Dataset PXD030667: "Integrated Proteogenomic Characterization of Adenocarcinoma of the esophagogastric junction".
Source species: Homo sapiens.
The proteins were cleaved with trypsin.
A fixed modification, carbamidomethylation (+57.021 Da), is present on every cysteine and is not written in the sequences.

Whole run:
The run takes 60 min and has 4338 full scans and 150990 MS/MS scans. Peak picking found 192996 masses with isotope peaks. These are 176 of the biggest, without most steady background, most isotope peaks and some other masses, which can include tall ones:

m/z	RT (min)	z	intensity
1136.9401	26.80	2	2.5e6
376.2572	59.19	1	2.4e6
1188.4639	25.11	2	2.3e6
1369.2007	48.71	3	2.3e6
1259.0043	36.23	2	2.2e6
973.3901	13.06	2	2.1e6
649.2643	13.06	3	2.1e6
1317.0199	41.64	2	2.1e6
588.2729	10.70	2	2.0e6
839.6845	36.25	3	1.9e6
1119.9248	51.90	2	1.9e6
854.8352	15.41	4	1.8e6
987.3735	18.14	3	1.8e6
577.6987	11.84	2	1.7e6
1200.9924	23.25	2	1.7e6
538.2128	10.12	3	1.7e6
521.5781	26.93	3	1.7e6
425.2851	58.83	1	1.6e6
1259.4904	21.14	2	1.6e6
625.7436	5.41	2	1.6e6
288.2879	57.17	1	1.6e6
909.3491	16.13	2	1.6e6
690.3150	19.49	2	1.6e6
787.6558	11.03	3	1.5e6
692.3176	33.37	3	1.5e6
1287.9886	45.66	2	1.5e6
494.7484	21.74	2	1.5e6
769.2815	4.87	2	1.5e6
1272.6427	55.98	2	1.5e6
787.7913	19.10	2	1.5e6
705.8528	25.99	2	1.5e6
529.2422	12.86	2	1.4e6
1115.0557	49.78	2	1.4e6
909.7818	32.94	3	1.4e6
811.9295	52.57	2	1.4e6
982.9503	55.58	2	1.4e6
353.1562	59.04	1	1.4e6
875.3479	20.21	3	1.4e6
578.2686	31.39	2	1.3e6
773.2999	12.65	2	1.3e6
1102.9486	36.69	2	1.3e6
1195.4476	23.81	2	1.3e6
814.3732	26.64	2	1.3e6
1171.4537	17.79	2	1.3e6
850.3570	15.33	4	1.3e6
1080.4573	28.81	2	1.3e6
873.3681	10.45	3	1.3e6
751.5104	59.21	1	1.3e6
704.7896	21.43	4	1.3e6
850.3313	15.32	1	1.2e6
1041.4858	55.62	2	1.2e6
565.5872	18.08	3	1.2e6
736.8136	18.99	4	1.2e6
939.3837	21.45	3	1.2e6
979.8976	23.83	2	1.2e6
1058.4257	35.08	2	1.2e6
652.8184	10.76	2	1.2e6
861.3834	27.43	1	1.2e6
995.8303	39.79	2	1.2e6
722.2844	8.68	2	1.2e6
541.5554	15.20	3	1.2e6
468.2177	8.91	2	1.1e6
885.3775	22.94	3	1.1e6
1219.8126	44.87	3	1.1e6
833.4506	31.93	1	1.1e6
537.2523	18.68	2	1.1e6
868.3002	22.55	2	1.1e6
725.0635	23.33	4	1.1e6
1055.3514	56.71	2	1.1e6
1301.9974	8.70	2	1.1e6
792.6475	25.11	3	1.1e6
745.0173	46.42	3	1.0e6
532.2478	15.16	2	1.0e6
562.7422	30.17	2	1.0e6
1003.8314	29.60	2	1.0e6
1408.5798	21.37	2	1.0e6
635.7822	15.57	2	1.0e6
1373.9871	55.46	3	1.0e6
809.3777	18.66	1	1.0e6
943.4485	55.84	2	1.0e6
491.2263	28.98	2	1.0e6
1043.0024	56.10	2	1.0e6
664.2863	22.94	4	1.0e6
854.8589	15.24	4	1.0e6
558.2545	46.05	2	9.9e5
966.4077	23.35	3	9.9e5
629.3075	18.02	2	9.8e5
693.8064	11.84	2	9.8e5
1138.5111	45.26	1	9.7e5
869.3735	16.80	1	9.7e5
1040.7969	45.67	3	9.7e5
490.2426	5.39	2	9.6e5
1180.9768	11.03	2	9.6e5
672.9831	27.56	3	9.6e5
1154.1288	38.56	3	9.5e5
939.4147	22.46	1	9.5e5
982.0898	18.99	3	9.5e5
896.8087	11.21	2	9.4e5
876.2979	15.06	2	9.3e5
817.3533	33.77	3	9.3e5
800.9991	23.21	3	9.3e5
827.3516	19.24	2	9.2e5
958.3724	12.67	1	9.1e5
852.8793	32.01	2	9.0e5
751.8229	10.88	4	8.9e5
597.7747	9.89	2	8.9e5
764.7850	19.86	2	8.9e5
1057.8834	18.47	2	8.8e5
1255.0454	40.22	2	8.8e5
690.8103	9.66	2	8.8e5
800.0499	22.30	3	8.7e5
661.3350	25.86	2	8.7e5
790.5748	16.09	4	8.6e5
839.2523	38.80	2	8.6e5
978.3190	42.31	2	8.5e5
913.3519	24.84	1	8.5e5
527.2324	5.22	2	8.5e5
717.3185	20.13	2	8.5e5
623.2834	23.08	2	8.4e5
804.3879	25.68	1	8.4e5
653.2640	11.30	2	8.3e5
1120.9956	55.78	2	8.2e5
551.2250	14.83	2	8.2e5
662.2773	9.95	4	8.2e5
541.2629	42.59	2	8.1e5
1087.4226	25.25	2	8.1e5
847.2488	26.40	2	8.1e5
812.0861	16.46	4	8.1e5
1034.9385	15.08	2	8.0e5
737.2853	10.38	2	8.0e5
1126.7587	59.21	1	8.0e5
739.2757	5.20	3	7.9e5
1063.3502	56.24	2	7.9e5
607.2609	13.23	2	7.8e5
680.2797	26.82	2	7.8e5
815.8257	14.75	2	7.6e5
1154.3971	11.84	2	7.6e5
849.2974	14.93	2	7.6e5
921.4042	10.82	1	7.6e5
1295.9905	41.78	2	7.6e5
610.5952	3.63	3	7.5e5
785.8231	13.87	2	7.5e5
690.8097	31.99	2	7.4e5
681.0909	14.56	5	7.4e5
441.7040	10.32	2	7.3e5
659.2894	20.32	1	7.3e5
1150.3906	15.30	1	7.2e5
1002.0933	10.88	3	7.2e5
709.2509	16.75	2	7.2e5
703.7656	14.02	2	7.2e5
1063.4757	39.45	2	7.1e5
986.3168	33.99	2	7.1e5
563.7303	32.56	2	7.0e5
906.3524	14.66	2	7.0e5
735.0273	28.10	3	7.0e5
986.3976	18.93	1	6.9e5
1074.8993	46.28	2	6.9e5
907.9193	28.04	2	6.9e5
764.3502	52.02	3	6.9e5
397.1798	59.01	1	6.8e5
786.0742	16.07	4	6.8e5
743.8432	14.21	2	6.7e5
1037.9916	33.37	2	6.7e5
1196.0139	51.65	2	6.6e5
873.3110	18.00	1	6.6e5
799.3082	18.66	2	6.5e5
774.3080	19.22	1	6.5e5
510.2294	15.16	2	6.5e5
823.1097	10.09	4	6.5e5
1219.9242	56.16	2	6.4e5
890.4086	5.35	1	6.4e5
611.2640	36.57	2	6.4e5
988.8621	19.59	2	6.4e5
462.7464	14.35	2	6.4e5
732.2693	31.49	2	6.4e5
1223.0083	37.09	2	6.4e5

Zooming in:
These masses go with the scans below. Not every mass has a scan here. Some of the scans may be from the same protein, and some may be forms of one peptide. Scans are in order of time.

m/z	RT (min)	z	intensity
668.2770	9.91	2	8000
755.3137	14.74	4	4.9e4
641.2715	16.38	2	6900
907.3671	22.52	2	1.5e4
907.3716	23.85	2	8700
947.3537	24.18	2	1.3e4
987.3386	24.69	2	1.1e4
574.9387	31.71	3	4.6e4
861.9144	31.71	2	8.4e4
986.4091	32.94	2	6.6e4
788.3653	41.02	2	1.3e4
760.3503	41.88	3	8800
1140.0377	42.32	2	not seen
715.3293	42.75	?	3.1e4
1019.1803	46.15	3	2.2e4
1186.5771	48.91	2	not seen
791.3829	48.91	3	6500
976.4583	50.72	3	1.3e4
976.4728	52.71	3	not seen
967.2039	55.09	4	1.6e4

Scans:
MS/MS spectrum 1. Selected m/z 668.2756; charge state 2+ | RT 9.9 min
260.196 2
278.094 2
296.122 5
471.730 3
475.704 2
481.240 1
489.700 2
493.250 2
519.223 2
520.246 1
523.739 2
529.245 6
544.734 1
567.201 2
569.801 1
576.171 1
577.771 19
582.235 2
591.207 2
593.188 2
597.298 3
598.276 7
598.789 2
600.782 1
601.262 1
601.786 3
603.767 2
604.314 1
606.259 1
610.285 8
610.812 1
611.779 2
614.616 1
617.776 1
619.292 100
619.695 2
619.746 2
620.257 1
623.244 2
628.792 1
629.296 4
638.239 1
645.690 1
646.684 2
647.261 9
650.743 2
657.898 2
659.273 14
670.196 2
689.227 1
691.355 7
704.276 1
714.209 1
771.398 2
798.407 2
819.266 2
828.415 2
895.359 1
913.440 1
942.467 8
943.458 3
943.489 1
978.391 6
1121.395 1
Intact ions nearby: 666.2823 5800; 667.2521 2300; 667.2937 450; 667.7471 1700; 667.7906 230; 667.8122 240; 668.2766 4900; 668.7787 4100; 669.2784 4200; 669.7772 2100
Shortlist:
  T[Phospho]PDGGHSSQEIK 99%
Source protein: Rap1 GTPase-activating protein 2 (RAP1GAP2, Q684P5)
Fragment ions: y2 260.196; y5 604.314; y6 691.355; y7 828.415; y9 942.467; y9(2+) 471.730; y10(2+) 529.245; y11(2+) 577.771; b8 819.266; y10-H2O(2+) 520.246; b3-H3PO4 296.122; b7-H2O 714.209; b10-H3PO4 978.391; b10-H3PO4(2+) 489.700; prec-H3PO4(2+) 619.292; prec-H2O(2+) 659.273

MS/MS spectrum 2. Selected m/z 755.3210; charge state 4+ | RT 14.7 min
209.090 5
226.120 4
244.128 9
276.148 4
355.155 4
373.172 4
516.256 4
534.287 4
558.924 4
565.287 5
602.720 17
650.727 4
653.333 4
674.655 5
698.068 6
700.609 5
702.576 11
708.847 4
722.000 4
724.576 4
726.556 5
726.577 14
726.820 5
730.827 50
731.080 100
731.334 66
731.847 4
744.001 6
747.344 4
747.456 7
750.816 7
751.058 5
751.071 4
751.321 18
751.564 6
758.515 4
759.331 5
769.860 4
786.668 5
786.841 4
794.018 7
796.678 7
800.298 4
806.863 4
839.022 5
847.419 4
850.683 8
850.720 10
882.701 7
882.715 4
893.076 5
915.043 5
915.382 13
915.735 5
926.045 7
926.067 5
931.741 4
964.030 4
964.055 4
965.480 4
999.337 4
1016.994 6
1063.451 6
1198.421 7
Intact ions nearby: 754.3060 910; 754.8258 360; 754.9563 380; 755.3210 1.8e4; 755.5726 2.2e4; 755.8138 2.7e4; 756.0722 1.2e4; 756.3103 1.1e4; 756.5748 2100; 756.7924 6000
Shortlist: not identified

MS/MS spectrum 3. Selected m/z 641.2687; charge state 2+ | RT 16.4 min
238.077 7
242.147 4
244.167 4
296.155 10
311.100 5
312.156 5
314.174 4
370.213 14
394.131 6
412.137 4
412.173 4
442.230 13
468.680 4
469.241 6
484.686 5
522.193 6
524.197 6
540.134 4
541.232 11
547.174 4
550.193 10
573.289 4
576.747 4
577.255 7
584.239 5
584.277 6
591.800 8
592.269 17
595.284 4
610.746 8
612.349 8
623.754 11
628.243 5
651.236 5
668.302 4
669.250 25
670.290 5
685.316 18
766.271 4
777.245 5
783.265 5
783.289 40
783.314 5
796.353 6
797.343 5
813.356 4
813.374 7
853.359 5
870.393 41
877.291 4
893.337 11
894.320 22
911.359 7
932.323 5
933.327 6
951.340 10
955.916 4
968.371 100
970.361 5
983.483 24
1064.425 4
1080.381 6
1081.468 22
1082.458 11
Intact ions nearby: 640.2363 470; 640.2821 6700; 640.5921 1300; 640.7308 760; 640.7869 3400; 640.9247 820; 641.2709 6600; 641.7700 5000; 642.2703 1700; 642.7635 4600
Shortlist:
  EALGQNEES[Phospho]PK 99%
Source protein: tRNA endonuclease ANKZF1 (ANKZF1, Q9H8Y5)
Fragment ions: y2 244.167; y5 669.250; y6 783.289; y7 911.359; y8 968.371; y8(2+) 484.686; y9 1081.468; y9(2+) 541.232; y10(2+) 576.747; b3 314.174; y3-NH3 394.131; y4-H3PO4 442.230; y4-H2O 522.193; y5-H2O 651.236; y6-H3PO4 685.316; y6-NH3 766.271; y7-H3PO4 813.374; y7-H2O 893.337; y7-NH3 894.320; y8-H3PO4 870.393; y8-NH3 951.340; y9-H3PO4 983.483; y9-NH3 1064.425; b3-H2O 296.155; b6-H2O 595.284; b8-H2O 853.359; internal NEES[Phospho] 540.134

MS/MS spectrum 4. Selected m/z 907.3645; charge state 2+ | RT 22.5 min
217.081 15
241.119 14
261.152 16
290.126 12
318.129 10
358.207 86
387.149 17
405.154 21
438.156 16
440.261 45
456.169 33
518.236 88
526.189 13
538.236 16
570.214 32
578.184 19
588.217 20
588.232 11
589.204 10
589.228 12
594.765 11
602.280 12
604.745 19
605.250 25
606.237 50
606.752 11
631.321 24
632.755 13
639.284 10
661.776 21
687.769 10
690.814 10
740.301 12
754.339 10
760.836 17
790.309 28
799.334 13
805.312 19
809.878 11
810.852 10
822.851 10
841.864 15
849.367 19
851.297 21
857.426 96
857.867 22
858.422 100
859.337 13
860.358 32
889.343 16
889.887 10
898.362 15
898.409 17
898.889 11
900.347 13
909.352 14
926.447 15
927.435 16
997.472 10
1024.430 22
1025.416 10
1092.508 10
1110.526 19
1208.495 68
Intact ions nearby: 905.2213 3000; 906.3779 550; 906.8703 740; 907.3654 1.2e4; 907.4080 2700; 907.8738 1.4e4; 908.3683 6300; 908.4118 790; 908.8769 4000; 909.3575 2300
Shortlist:
  SETSSNPSS[Phospho]PEICPNK 95%
  SETSSNPS[Phospho]SPEICPNK 5%
The fragments leave the site open.
Source protein: Rap1 GTPase-activating protein 2 (RAP1GAP2, Q684P5)
Fragment ions, taking the likeliest candidate: y2 261.152; y3 358.207; y4 518.236; y5 631.321; y7 857.426; y8 1024.430; y10 1208.495; y10(2+) 604.745; y11(2+) 661.776; y14(2+) 799.334; b2 217.081; b3 318.129; b4 405.154; b6 606.237; b8 790.309; y8-H3PO4 926.447; y10-H3PO4 1110.526; y13-NH3(2+) 740.301; b4-H2O 387.149; b6-H2O 588.232; b6-NH3 589.204; b9-H3PO4 859.337; prec-H2O(2+) 898.362; internal PSS[Phospho]PE 578.184; y10(2+) isotope 605.250; y7 isotope 858.422

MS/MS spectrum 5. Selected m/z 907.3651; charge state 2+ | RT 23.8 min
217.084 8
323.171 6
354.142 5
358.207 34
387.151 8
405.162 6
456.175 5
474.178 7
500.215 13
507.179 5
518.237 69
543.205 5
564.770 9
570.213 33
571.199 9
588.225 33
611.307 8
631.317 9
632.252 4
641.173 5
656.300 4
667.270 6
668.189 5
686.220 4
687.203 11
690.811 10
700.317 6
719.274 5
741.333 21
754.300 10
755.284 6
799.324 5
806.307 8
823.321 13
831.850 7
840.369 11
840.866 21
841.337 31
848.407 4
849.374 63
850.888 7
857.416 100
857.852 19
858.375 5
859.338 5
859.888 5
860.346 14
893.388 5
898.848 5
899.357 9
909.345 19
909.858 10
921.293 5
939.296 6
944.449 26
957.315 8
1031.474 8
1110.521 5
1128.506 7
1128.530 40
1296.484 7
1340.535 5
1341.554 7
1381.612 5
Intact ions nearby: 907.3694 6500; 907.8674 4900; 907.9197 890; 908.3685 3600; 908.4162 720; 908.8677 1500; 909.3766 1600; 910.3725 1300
The same precursor as scan 4. A modification may sit on another residue here, which would move the fragments between the two sites. The peaks in common include that scan's b2, b4, y3, y4, y5, y7 and y14(2+).
Shortlist:
  SETSS[Phospho]NPSSPEICPNK 80%
  SETS[Phospho]SNPSSPEICPNK 10%
The fragments leave the site open.
Source protein: Rap1 GTPase-activating protein 2 (RAP1GAP2, Q684P5)
Fragment ions, taking the likeliest candidate: y3 358.207; y4 518.237; y5 631.317; y7 857.416; y8 944.449; y9 1031.474; y10 1128.530; y10(2+) 564.770; y14(2+) 799.324; b2 217.084; b4 405.162; b9 957.315; b12 1296.484; y10-H2O 1110.521; y12-H3PO4(2+) 656.300; b4-H2O 387.151; b5-H3PO4 474.178; b6-H3PO4 588.225; b6-H2O 668.189; b9-H3PO4 859.338; b9-H2O 939.296; prec-H3PO4(2+) 858.375; prec-NH3(2+) 898.848; internal PEIC 500.215; prec-NH3(2+) isotope 899.357

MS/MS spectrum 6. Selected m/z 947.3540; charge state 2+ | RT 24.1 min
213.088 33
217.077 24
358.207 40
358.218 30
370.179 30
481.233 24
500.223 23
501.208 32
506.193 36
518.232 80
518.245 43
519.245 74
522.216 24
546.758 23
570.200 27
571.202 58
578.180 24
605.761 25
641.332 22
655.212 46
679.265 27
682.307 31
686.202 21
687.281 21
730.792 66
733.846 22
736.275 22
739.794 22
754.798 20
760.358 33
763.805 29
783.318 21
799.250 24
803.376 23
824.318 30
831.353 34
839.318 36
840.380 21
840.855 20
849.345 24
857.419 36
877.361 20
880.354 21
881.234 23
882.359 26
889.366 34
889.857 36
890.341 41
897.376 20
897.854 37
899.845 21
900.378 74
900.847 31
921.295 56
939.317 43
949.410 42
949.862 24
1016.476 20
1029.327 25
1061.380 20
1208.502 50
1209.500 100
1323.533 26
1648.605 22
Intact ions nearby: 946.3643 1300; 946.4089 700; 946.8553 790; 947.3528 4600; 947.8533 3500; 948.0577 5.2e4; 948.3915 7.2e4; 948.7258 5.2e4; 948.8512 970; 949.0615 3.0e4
Shortlist:
  SETS[Phospho]SNPSS[Phospho]PEICPNK 35%
  SETSS[Phospho]NPSS[Phospho]PEICPNK 20%
  SETS[Phospho]SNPS[Phospho]SPEICPNK 10%
  S[Phospho]ETSSNPSS[Phospho]PEICPNK 5%
  something else 30%
The fragments leave the site open.
Source protein: Rap1 GTPase-activating protein 2 (RAP1GAP2, Q684P5), if the peptide is right
Fragment ions, taking the likeliest candidate: y3 358.207; y4 518.245; y6 760.358; y7 857.419; y10 1208.502; y14(2+) 839.318; b6 686.202; y4-NH3 501.208; y7-NH3 840.380; y13-H3PO4(2+) 739.794; b9-H3PO4 939.317

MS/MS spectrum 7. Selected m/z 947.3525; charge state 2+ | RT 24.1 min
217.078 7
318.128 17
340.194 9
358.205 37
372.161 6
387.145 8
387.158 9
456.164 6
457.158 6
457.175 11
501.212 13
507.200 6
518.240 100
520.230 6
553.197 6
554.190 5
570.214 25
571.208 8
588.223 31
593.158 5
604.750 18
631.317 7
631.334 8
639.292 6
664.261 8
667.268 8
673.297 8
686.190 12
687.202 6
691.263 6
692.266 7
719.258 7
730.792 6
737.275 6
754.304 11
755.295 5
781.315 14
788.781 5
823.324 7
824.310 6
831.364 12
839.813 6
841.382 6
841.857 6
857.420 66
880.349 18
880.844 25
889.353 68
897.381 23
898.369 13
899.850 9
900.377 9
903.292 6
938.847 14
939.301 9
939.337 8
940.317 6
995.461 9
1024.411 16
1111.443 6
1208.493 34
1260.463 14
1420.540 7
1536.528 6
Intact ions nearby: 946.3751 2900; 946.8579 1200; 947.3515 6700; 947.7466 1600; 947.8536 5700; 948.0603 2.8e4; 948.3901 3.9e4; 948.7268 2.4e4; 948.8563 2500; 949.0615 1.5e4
Compared with scan 4, the neutral mass is about 79.98 Da heavier. The peaks in common include scan 4's b3, y3, y4, y5, y7, y8, y10 and y10(2+).
Shortlist:
  SETSS[Phospho]NPSS[Phospho]PEICPNK 55%
  SETS[Phospho]SNPSS[Phospho]PEICPNK 40%
The fragments leave the site open.
Source protein: Rap1 GTPase-activating protein 2 (RAP1GAP2, Q684P5)
Fragment ions, taking the likeliest candidate: y3 358.205; y4 518.240; y5 631.317; y7 857.420; y8 1024.411; y9 1111.443; y10 1208.493; y10(2+) 604.750; y13(2+) 788.781; b2 217.078; b3 318.128; b6 686.190; y3-H2O 340.194; y4-NH3 501.212; b4-H2O 387.145; b6-H3PO4 588.223; b9-H3PO4 939.301; prec-H3PO4(2+) 898.369; internal PSS[Phospho]PEI 691.263

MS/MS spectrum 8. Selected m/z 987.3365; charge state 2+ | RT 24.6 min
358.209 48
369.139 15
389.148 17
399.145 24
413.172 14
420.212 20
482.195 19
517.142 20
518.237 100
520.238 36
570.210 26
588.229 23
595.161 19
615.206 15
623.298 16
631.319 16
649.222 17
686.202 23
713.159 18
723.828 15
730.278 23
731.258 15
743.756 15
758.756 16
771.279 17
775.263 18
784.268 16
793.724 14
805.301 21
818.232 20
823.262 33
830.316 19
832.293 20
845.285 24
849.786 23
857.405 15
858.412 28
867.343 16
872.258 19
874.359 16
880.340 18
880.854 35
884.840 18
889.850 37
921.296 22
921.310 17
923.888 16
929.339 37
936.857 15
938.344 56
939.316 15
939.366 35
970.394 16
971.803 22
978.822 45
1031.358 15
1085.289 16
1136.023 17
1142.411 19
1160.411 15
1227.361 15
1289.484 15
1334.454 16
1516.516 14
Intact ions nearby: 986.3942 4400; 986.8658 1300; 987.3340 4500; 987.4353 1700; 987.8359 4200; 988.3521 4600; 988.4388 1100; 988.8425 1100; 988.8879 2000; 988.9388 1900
Shortlist:
  SETSS[Phospho]NPS[Phospho]S[Phospho]PEICPNK 40%
  SETS[Phospho]SNPS[Phospho]S[Phospho]PEICPNK 20%
  S[Phospho]ETSSNPS[Phospho]S[Phospho]PEICPNK 15%
  SET[Phospho]SSNPS[Phospho]S[Phospho]PEICPNK 5%
  something else 20%
The fragments leave the site open.
Source protein: Rap1 GTPase-activating protein 2 (RAP1GAP2, Q684P5)
Fragment ions, taking the likeliest candidate: y3 358.209; y4 518.237; y5 631.319; y7 857.405; b6 686.202; y14-H3PO4(2+) 830.316; b6-H3PO4 588.229; prec-H3PO4(2+) 938.344; prec-NH3(2+) 978.822

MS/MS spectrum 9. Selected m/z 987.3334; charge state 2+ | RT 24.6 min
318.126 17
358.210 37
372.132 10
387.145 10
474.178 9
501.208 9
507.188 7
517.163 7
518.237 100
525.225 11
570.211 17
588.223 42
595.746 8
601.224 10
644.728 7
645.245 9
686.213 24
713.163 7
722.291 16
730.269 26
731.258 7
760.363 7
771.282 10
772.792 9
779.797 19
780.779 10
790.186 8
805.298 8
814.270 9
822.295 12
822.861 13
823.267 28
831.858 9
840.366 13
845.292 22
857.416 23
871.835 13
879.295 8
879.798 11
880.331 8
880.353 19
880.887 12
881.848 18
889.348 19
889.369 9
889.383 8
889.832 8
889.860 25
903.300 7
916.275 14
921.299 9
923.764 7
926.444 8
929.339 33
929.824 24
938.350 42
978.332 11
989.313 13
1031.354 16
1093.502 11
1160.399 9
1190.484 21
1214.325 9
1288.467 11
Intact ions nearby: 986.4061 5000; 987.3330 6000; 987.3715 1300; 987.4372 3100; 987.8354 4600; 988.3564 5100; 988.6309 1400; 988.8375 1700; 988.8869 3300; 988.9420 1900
Compared with scan 4, this peptide measures about 159.94 Da heavier. The peaks in common include scan 4's b3, y3, y4 and y7. Moved by the same mass, divided by the ion's charge: that scan's y14(2+) to 879.295.
Shortlist:
  SETSS[Phospho]NPS[Phospho]S[Phospho]PEICPNK 60%
  SETS[Phospho]SNPS[Phospho]S[Phospho]PEICPNK 35%
The fragments leave the site open.
Source protein: Rap1 GTPase-activating protein 2 (RAP1GAP2, Q684P5)
Fragment ions, taking the likeliest candidate: y3 358.210; y4 518.237; y6 760.363; y7 857.416; y10 1288.467; y10(2+) 644.728; y14(2+) 879.295; b3 318.126; b6 686.213; b10 1214.325; y4-NH3 501.208; y8-H3PO4 926.444; y10-H3PO4 1190.484; y10-H3PO4(2+) 595.746; y13-H3PO4(2+) 779.797; b4-H2O 387.145; b5-H3PO4 474.178; b6-H3PO4 588.223; prec-H3PO4(2+) 938.350; prec-H2O(2+) 978.332; internal CPN 372.132; internal S[Phospho]PEI 507.188; y14(2+) isotope 879.798

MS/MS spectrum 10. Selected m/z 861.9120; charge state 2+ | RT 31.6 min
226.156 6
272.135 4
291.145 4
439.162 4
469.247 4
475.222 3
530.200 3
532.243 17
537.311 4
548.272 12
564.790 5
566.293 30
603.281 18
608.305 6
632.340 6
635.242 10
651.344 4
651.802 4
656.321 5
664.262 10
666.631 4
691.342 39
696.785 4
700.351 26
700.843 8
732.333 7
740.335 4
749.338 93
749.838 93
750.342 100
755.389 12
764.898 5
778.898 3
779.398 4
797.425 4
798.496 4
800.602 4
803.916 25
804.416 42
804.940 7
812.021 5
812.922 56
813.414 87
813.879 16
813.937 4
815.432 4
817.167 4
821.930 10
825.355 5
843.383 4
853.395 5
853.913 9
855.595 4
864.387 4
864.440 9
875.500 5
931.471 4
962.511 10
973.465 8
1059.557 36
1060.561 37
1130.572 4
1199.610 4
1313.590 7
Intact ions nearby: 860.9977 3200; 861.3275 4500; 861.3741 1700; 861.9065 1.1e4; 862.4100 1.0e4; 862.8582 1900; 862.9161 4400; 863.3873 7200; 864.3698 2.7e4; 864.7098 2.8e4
Shortlist:
  PKPSSS[Phospho]PVIFAGGQDR 95%
Source protein: Poly(rC)-binding protein 2 (PCBP2, Q15366)
Fragment ions: y4 475.222; y5 532.243; y6 603.281; y7 750.342; y9 962.511; y10 1059.557; y12 1313.590; y14(2+) 749.338; b2 226.156; b6 664.262; b9 973.465; y2-H2O 272.135; y7-H2O 732.333; y11-H3PO4(2+) 564.790; y12-H3PO4(2+) 608.305; y14-H3PO4(2+) 700.351; y14-H2O(2+) 740.335; b6-H3PO4 566.293; b9-H3PO4 875.500; prec-H3PO4(2+) 812.922; prec-NH3(2+) 853.395; internal PSSS[Phospho]PV 635.242; y14(2+) isotope 749.838; y10 isotope 1060.561

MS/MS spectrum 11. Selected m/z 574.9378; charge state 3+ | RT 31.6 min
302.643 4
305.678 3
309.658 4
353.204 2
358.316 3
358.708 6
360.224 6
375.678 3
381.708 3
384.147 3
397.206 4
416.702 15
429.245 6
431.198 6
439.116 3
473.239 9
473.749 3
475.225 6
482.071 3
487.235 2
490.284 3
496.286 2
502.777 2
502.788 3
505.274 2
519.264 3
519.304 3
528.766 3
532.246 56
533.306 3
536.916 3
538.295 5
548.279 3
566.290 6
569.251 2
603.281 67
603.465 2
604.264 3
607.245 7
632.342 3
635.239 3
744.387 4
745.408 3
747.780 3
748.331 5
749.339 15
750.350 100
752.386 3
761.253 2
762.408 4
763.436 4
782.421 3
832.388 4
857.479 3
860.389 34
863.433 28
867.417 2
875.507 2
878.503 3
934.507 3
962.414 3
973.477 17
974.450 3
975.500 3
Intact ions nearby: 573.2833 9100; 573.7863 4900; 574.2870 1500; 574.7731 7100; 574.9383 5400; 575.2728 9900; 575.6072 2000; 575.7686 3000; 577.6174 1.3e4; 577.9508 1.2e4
The same neutral mass as scan 10, in a different charge state and at about the same time. Shared peaks include scan 10's b9, y4, y5, y6, y7 and y14(2+).
Shortlist:
  PKPSSS[Phospho]PVIFAGGQDR 65%
  PKPSS[Phospho]SPVIFAGGQDR 15%
  PKPS[Phospho]SSPVIFAGGQDR 10%
The fragments leave the site open.
Source protein: Poly(rC)-binding protein 2 (PCBP2, Q15366)
Fragment ions, taking the likeliest candidate: y4 475.225; y5 532.246; y6 603.281; y7 750.350; y7(2+) 375.678; y8 863.433; y14(2+) 749.339; b8 860.389; b9 973.477; b9(2+) 487.235; y9-NH3(2+) 473.239; b6-H3PO4 566.290; b8-H3PO4 762.408; b8-H3PO4(2+) 381.708; a8 832.388; internal VIF 360.224; internal PSSS[Phospho]PV 635.239

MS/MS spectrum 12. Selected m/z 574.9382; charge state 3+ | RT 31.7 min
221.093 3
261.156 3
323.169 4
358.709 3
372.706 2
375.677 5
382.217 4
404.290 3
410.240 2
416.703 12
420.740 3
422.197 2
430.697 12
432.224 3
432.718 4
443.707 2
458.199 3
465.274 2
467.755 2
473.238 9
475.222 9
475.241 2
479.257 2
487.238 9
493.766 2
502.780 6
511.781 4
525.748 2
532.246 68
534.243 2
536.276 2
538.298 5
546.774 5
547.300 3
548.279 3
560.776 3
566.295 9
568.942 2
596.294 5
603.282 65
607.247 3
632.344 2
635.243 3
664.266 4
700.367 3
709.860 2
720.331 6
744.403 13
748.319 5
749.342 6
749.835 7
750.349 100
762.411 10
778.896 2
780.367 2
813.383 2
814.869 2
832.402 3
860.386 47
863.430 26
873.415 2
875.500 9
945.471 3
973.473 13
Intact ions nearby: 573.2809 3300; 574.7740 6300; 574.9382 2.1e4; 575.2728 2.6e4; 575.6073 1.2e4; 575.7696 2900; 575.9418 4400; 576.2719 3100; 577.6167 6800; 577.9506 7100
The same neutral mass as scan 10, at another charge and at about the same time. Recurring here: that scan's b6, b9, y4, y5, y6, y7 and y14(2+).
Shortlist:
  PKPSSS[Phospho]PVIFAGGQDR 60%
  PKPSS[Phospho]SPVIFAGGQDR 30%
  PKPS[Phospho]SSPVIFAGGQDR 5%
The fragments leave the site open.
Source protein: Poly(rC)-binding protein 2 (PCBP2, Q15366)
Fragment ions, taking the likeliest candidate: y4 475.222; y5 532.246; y6 603.282; y7 750.349; y7(2+) 375.677; y8 863.430; y8(2+) 432.224; y14(2+) 749.342; y15(2+) 813.383; b4 410.240; b6 664.266; b8 860.386; b8(2+) 430.697; b9 973.473; b9(2+) 487.238; b10(2+) 560.776; b11(2+) 596.294; y4-NH3 458.199; y9-NH3 945.471; y9-NH3(2+) 473.238; b5-H2O 479.257; b6-H3PO4 566.295; b8-H3PO4 762.411; b9-H3PO4 875.500; b10-H3PO4(2+) 511.781; b11-H3PO4(2+) 547.300; prec-H2O(3+) 568.942; internal IF 261.156; internal PSSS[Phospho]PV 635.243

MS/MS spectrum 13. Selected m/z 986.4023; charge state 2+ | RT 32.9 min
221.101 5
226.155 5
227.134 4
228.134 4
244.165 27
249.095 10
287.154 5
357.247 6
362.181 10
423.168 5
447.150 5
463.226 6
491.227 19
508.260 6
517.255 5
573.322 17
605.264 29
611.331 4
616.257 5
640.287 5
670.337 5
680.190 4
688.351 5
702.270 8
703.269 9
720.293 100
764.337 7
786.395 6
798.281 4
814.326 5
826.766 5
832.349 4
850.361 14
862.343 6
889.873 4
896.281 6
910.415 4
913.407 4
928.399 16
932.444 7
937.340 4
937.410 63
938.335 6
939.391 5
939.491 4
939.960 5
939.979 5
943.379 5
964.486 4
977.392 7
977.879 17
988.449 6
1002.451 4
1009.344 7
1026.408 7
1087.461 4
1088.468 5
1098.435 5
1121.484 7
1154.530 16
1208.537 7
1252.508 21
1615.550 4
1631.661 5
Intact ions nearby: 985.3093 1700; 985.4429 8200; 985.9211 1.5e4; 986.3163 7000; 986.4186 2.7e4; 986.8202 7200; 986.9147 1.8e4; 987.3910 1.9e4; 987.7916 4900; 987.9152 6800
Shortlist:
  [Gln->pyro-Glu]-QHLENDPGS[Phospho]NEDTDIPK 99%
Source protein: Thioredoxin-like protein 1 (TXNL1, O43396)
Fragment ions: y2 244.165; y3 357.247; y5 573.322; y6 688.351; y9 1098.435; y11 1252.508; y15(2+) 862.343; b2 249.095; b3 362.181; b4 491.227; b5 605.264; b6 720.293; b14 1615.550; y2-H2O 226.155; y6-H2O 670.337; y11-H3PO4 1154.530; b6-H2O 702.270; b6-NH3 703.269; b9-H3PO4 943.379; a2 221.101; a4 463.226; prec-H3PO4(2+) 937.410; prec-H2O(2+) 977.392; prec-NH3(2+) 977.879; internal PGS[Phospho]NED 680.190

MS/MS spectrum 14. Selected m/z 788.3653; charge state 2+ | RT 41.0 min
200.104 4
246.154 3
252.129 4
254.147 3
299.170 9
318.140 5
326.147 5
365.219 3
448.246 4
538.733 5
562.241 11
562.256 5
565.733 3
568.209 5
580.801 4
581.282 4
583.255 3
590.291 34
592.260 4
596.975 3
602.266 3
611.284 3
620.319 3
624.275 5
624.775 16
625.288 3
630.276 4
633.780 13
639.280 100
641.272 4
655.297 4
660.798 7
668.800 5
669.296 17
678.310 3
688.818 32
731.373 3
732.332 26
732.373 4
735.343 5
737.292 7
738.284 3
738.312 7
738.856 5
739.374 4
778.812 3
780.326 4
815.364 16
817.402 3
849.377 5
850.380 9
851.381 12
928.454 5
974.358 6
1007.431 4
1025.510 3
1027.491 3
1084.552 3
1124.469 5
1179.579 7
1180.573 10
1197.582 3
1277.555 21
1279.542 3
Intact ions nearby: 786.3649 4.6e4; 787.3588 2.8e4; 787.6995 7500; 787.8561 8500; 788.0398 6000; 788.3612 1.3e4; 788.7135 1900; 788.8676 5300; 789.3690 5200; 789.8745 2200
Shortlist:
  AQVPGPLT[Phospho]PEMEAR 99%
Source protein: tRNA endonuclease ANKZF1 (ANKZF1, Q9H8Y5)
Fragment ions: y2 246.154; y6 732.332; y9(2+) 562.241; y11 1277.555; y11(2+) 639.280; y12(2+) 688.818; b2 200.104; b3 299.170; y7-H3PO4 815.364; y8-H3PO4 928.454; y9-H3PO4 1025.510; y11-H3PO4 1179.579; y11-H3PO4(2+) 590.291; y11-H2O(2+) 630.276; prec-H3PO4(2+) 739.374; internal VPG 254.147; internal PGPL 365.219; y11-H3PO4 isotope 1180.573

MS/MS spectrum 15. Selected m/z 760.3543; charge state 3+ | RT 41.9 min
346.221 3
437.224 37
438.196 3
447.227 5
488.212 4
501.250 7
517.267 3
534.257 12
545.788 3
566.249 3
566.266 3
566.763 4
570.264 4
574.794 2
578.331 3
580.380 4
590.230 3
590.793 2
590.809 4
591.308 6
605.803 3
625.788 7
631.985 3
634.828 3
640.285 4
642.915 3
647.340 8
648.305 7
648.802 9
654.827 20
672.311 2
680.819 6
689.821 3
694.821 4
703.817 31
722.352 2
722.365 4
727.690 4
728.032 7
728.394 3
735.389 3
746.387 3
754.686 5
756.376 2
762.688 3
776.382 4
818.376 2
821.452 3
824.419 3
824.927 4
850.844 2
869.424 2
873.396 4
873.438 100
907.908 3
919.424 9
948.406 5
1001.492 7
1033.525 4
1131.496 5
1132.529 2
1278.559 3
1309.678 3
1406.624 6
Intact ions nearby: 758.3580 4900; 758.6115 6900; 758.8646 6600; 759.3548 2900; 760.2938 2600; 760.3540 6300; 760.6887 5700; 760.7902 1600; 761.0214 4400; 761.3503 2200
Shortlist:
  VGVKPVGS[Phospho]DPDFQPELSGAGSR 90%
Source protein: Thioredoxin-like protein 1 (TXNL1, O43396)
Fragment ions: y5 447.227; y6 534.257; y7 647.340; y8 776.382; y9 873.438; y9(2+) 437.224; y10 1001.492; y10(2+) 501.250; y11(2+) 574.794; y13(2+) 680.819; y18(2+) 948.406; b6 580.380; b9 919.424; b11 1131.496; b11(2+) 566.249; b12 1278.559; b13 1406.624; b13(2+) 703.817; b16(2+) 873.396; y11-NH3(2+) 566.266; y13-NH3(2+) 672.311; b9-H3PO4 821.452; b11-H3PO4 1033.525; b11-H3PO4(2+) 517.267; b12-H3PO4(2+) 590.809; b13-H3PO4(2+) 654.827; b13-H2O(2+) 694.821; b16-H3PO4(2+) 824.419; b17-H2O(2+) 907.908; prec-H3PO4(3+) 727.690; prec-NH3(3+) 754.686; internal PDFQ 488.212; y11-NH3(2+) isotope 566.763; b12-H3PO4(2+) isotope 591.308; b16-H3PO4(2+) isotope 824.927

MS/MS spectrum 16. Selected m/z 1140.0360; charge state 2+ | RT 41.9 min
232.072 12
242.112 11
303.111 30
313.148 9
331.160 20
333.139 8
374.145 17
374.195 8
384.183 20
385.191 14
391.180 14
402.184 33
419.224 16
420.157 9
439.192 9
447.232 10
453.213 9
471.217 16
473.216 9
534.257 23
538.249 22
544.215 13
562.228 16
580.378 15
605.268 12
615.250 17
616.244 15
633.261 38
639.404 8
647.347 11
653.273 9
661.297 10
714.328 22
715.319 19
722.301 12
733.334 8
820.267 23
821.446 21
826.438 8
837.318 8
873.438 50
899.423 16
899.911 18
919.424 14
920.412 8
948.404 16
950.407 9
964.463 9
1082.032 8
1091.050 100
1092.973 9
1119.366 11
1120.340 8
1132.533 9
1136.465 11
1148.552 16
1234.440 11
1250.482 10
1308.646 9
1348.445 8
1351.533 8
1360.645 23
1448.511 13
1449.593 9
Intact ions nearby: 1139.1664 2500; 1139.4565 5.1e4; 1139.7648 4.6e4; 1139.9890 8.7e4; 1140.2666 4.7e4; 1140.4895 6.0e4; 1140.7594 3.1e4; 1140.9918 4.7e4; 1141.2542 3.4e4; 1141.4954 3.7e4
The same neutral mass as scan 15, at another charge and at about the same time. The peaks in common include scan 15's b6, b9, y5, y6, y7, y9 and y18(2+).
Shortlist:
  VGVKPVGS[Phospho]DPDFQPELSGAGSR 90%
Source protein: Thioredoxin-like protein 1 (TXNL1, O43396)
Fragment ions: y5 447.232; y6 534.257; y7 647.347; y9 873.438; y11 1148.552; y13 1360.645; y18(2+) 948.404; b6 580.378; b9 919.424; y18-H3PO4(2+) 899.423; b9-H3PO4 821.446; b13-H3PO4 1308.646; prec-H3PO4(2+) 1091.050

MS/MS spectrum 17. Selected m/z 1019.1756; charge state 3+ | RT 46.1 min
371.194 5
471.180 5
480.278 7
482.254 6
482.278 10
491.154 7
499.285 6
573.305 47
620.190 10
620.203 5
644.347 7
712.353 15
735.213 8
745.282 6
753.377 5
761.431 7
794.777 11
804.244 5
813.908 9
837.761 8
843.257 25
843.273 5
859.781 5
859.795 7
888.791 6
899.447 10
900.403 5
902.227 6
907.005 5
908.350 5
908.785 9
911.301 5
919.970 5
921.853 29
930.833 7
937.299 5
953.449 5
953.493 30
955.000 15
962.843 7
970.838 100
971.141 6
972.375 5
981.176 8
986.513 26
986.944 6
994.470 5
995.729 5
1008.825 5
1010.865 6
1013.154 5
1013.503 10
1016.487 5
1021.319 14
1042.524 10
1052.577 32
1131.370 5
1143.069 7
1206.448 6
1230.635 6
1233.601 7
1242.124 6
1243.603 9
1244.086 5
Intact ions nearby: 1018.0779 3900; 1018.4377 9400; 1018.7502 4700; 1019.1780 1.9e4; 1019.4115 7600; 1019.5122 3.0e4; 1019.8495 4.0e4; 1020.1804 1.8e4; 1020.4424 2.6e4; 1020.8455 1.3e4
Shortlist:
  KQELANSSDATLPDRPLS[Phospho]PPLTAPPTMK 90%
Source protein: Rap1 GTPase-activating protein 2 (RAP1GAP2, Q684P5)
Fragment ions: y5 573.305; y6 644.347; y10 1052.577; y16(2+) 899.447; y21(2+) 1143.069; y23(2+) 1243.603; b4 499.285; b15(2+) 813.908; b23(2+) 1242.124; y17-H3PO4(2+) 907.005; b4-NH3 482.254; b7-H2O 753.377; b18-H3PO4(2+) 953.493; b23-NH3(2+) 1233.601; prec-H3PO4(3+) 986.513; prec-H2O(3+) 1013.154; prec-NH3(3+) 1013.503; internal QEL 371.194; internal PPLTA 480.278

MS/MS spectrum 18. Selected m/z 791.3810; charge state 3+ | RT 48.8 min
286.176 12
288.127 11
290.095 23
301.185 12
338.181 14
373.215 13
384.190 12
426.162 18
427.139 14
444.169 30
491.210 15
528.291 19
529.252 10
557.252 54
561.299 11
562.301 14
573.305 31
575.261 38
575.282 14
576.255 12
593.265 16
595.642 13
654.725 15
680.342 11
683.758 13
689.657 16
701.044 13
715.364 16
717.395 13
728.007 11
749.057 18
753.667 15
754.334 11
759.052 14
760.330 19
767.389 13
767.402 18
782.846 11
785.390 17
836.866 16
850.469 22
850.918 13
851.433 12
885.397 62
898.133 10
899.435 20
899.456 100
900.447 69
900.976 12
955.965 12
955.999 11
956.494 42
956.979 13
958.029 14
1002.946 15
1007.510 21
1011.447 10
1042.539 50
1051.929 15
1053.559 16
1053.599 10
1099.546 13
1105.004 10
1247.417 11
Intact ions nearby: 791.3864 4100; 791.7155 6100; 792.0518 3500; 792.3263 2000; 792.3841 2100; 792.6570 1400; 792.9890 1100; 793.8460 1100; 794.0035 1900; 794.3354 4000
Against scan 17, the neutral mass is about 683.38 Da lighter. Shared peaks include that scan's y5 and y16(2+). Moved by the same mass, divided by the ion's charge: that scan's b23(2+) to 900.447 (b17(2+) here).
Shortlist:
  SSDATLPDRPLS[Phospho]PPLTAPPTMK 50%
  SSDATLPDRPLSPPLT[Phospho]APPTMK 15%
  something else 35%
The fragments leave the site open.
Source protein: Rap1 GTPase-activating protein 2 (RAP1GAP2, Q684P5), if the peptide is right
Fragment ions, taking the likeliest candidate: y5 573.305; y13(2+) 715.364; y15(2+) 850.918; y16(2+) 899.456; y17(2+) 955.999; y20(2+) 1099.546; b3 290.095; b6 575.261; b17(2+) 900.447; y11-H3PO4(2+) 561.299; y16-H3PO4(2+) 850.469; b5-H2O 444.169; b6-H2O 557.252; b17-H3PO4(2+) 851.433; b21-NH3(2+) 1105.004; prec-H2O(3+) 785.390; internal ATL 286.176

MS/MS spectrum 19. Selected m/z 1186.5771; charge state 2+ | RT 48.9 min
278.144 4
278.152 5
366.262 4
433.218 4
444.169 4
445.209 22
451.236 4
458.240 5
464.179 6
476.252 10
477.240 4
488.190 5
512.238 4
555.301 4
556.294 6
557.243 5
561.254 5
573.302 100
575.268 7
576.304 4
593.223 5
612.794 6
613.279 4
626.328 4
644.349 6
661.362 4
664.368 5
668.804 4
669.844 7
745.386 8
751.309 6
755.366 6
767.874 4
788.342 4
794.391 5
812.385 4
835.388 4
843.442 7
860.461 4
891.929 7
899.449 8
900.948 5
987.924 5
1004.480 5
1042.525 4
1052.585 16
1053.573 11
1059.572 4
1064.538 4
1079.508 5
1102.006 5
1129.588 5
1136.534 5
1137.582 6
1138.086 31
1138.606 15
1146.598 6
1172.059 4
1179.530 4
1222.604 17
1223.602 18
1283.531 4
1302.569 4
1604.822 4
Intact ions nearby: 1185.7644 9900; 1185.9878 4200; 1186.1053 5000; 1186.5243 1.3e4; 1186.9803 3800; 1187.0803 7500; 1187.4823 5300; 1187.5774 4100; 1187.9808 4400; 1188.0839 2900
Compared with scan 17, this peptide measures about 683.37 Da lighter. The peaks in common include scan 17's y5, y6, y10 and y16(2+).
Shortlist:
  SSDATLPDRPLS[Phospho]PPLTAPPTMK 85%
  S[Phospho]SDATLPDRPLSPPLTAPPTMK 5%
The fragments leave the site open.
Source protein: Rap1 GTPase-activating protein 2 (RAP1GAP2, Q684P5)
Fragment ions, taking the likeliest candidate: y2 278.152; y4 476.252; y5 573.302; y6 644.349; y7 745.386; y10 1052.585; y16(2+) 899.449; b6 575.268; y4-H2O 458.240; y5-H2O 555.301; y6-H2O 626.328; b5-H2O 444.169; b12-H3PO4 1222.604; b12-H2O 1302.569; b17-NH3(2+) 891.929; b21-H3PO4(2+) 1064.538; prec-H3PO4(2+) 1137.582; b12-H3PO4 isotope 1223.602

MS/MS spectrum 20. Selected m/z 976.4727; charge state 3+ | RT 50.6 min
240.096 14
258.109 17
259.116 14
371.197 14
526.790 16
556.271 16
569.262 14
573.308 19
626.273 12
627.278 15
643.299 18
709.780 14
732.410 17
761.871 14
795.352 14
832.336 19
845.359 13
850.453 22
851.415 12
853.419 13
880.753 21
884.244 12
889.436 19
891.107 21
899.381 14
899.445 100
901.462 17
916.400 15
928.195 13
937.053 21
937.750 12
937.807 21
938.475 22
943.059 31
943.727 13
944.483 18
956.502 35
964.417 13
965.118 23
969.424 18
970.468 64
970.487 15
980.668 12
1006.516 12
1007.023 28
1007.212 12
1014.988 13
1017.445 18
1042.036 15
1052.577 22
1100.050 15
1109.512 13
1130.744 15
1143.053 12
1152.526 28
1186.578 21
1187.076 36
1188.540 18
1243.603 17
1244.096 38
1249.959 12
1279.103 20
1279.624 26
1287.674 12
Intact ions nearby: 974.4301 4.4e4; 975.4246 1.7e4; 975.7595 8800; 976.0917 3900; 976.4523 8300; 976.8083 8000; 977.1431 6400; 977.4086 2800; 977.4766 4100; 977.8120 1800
Compared with scan 17, the neutral mass is about 128.11 Da lighter. The peaks in common include scan 17's y5, y10, y16(2+), y21(2+) and y23(2+).
Shortlist:
  QELANSSDATLPDRPLS[Phospho]PPLTAPPTMK 90%
Source protein: Rap1 GTPase-activating protein 2 (RAP1GAP2, Q684P5)
Fragment ions: y5 573.308; y10 1052.577; y10(2+) 526.790; y16(2+) 899.445; y18(2+) 1006.516; y19(2+) 1042.036; y21(2+) 1143.053; y22(2+) 1186.578; y23(2+) 1243.603; y24(2+) 1279.103; b2 258.109; b3 371.197; b5 556.271; b6 643.299; b8 845.359; b9 916.400; b10 1017.445; y16-H3PO4(2+) 850.453; b2-H2O 240.096; b6-NH3 626.273; b9-NH3 899.381; b17-H3PO4(2+) 889.436; prec-H2O(3+) 970.468; y18(2+) isotope 1007.023; y22(2+) isotope 1187.076; y23(2+) isotope 1244.096

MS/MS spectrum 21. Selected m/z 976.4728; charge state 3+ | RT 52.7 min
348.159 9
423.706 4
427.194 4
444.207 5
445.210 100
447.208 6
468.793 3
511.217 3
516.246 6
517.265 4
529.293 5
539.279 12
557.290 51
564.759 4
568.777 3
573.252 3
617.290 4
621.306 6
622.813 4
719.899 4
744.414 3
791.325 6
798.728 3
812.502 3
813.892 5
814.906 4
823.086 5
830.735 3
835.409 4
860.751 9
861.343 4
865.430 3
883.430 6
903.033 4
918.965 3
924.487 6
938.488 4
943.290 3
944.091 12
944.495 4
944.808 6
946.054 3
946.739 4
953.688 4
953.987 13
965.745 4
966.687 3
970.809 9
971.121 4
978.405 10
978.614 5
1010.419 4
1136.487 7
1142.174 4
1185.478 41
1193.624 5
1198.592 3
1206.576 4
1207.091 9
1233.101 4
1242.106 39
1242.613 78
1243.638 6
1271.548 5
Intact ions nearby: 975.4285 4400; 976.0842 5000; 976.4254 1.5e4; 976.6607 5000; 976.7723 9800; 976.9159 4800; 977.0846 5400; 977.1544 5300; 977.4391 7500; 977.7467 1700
Compared with scan 17, the neutral mass is about 128.11 Da lighter. The peaks in common include that scan's b15(2+) and b23(2+). Shifted by that mass, divided by the ion's charge: that scan's y6 to 516.246 (y5 here), y10 to 924.487 (y9 here), y16(2+) to 835.409 (y15(2+) here).
Shortlist:
  KQELANSSDATLPDRPLS[Phospho]PPLTAPPTM 65%
  something else 35%
Source protein: Rap1 GTPase-activating protein 2 (RAP1GAP2, Q684P5), if the peptide is right
Fragment ions: y3 348.159; y4 445.210; y5 516.246; y6 617.290; y9 924.487; y15(2+) 835.409; b15(2+) 813.892; b17(2+) 918.965; b22(2+) 1206.576; b23(2+) 1242.106; y4-H2O 427.194; y16-NH3(2+) 883.430; b11-NH3(2+) 564.759; b12-NH3(2+) 621.306; b23-H2O(2+) 1233.101; prec-NH3(3+) 970.809; b23(2+) isotope 1242.613

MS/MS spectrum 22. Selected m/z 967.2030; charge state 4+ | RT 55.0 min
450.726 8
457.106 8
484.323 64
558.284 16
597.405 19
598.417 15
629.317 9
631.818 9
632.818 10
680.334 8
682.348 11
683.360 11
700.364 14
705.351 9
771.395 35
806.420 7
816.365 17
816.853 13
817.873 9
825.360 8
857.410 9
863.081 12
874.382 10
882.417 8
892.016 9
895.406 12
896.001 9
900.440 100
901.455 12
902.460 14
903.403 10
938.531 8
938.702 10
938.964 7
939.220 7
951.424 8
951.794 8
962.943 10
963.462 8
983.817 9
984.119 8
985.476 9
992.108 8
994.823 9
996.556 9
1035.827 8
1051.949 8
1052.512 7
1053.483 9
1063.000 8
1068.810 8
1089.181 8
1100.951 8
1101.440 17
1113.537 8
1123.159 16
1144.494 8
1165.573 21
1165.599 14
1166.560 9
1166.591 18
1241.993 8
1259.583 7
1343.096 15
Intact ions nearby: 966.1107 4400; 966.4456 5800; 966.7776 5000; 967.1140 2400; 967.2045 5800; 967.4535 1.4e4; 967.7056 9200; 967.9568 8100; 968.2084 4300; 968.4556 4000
Shortlist: none found

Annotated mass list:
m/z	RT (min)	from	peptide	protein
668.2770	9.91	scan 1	T[Phospho]PDGGHSSQEIK	RAP1GAP2
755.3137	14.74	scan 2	unknown	-
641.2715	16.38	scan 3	EALGQNEES[Phospho]PK	ANKZF1
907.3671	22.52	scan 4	SETSSNPSS[Phospho]PEICPNK (site uncertain)	RAP1GAP2
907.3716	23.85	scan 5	SETSS[Phospho]NPSSPEICPNK (site uncertain)	RAP1GAP2
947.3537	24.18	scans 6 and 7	SETSS[Phospho]NPSS[Phospho]PEICPNK (site uncertain)	RAP1GAP2
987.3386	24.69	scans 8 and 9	SETSS[Phospho]NPS[Phospho]S[Phospho]PEICPNK (site uncertain)	RAP1GAP2
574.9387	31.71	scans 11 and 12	PKPSSS[Phospho]PVIFAGGQDR (site uncertain)	PCBP2
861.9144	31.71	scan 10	PKPSSS[Phospho]PVIFAGGQDR	PCBP2
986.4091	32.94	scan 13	[Gln->pyro-Glu]-QHLENDPGS[Phospho]NEDTDIPK	TXNL1
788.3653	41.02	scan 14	AQVPGPLT[Phospho]PEMEAR	ANKZF1
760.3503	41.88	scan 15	VGVKPVGS[Phospho]DPDFQPELSGAGSR	TXNL1
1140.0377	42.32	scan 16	VGVKPVGS[Phospho]DPDFQPELSGAGSR	TXNL1
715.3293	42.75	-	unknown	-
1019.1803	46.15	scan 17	KQELANSSDATLPDRPLS[Phospho]PPLTAPPTMK	RAP1GAP2
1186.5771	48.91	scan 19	SSDATLPDRPLS[Phospho]PPLTAPPTMK (site uncertain)	RAP1GAP2
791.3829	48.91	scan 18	SSDATLPDRPLS[Phospho]PPLTAPPTMK (uncertain)	RAP1GAP2, if the peptide is right
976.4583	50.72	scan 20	QELANSSDATLPDRPLS[Phospho]PPLTAPPTMK	RAP1GAP2
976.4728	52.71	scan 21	KQELANSSDATLPDRPLS[Phospho]PPLTAPPTM (uncertain)	RAP1GAP2, if the peptide is right
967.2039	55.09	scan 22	unknown	-

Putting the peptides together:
- Scans 1, 4, 5, 7, 8, 9, 17, 19 and 20: 5 peptides of Rap1 GTPase-activating protein 2 (RAP1GAP2, Q684P5). These scans cover residues 28-55 and 593-620 of its 730 residues. Scans 6, 18 and 21 may belong here too.
- Scans 3 and 14: 2 peptides of tRNA endonuclease ANKZF1 (ANKZF1, Q9H8Y5). These scans cover residues 390-400 and 600-613 of its 726 residues.
- Scans 13, 15 and 16: 2 peptides of Thioredoxin-like protein 1 (TXNL1, O43396). These scans cover residues 2-23 and 105-121 of its 289 residues.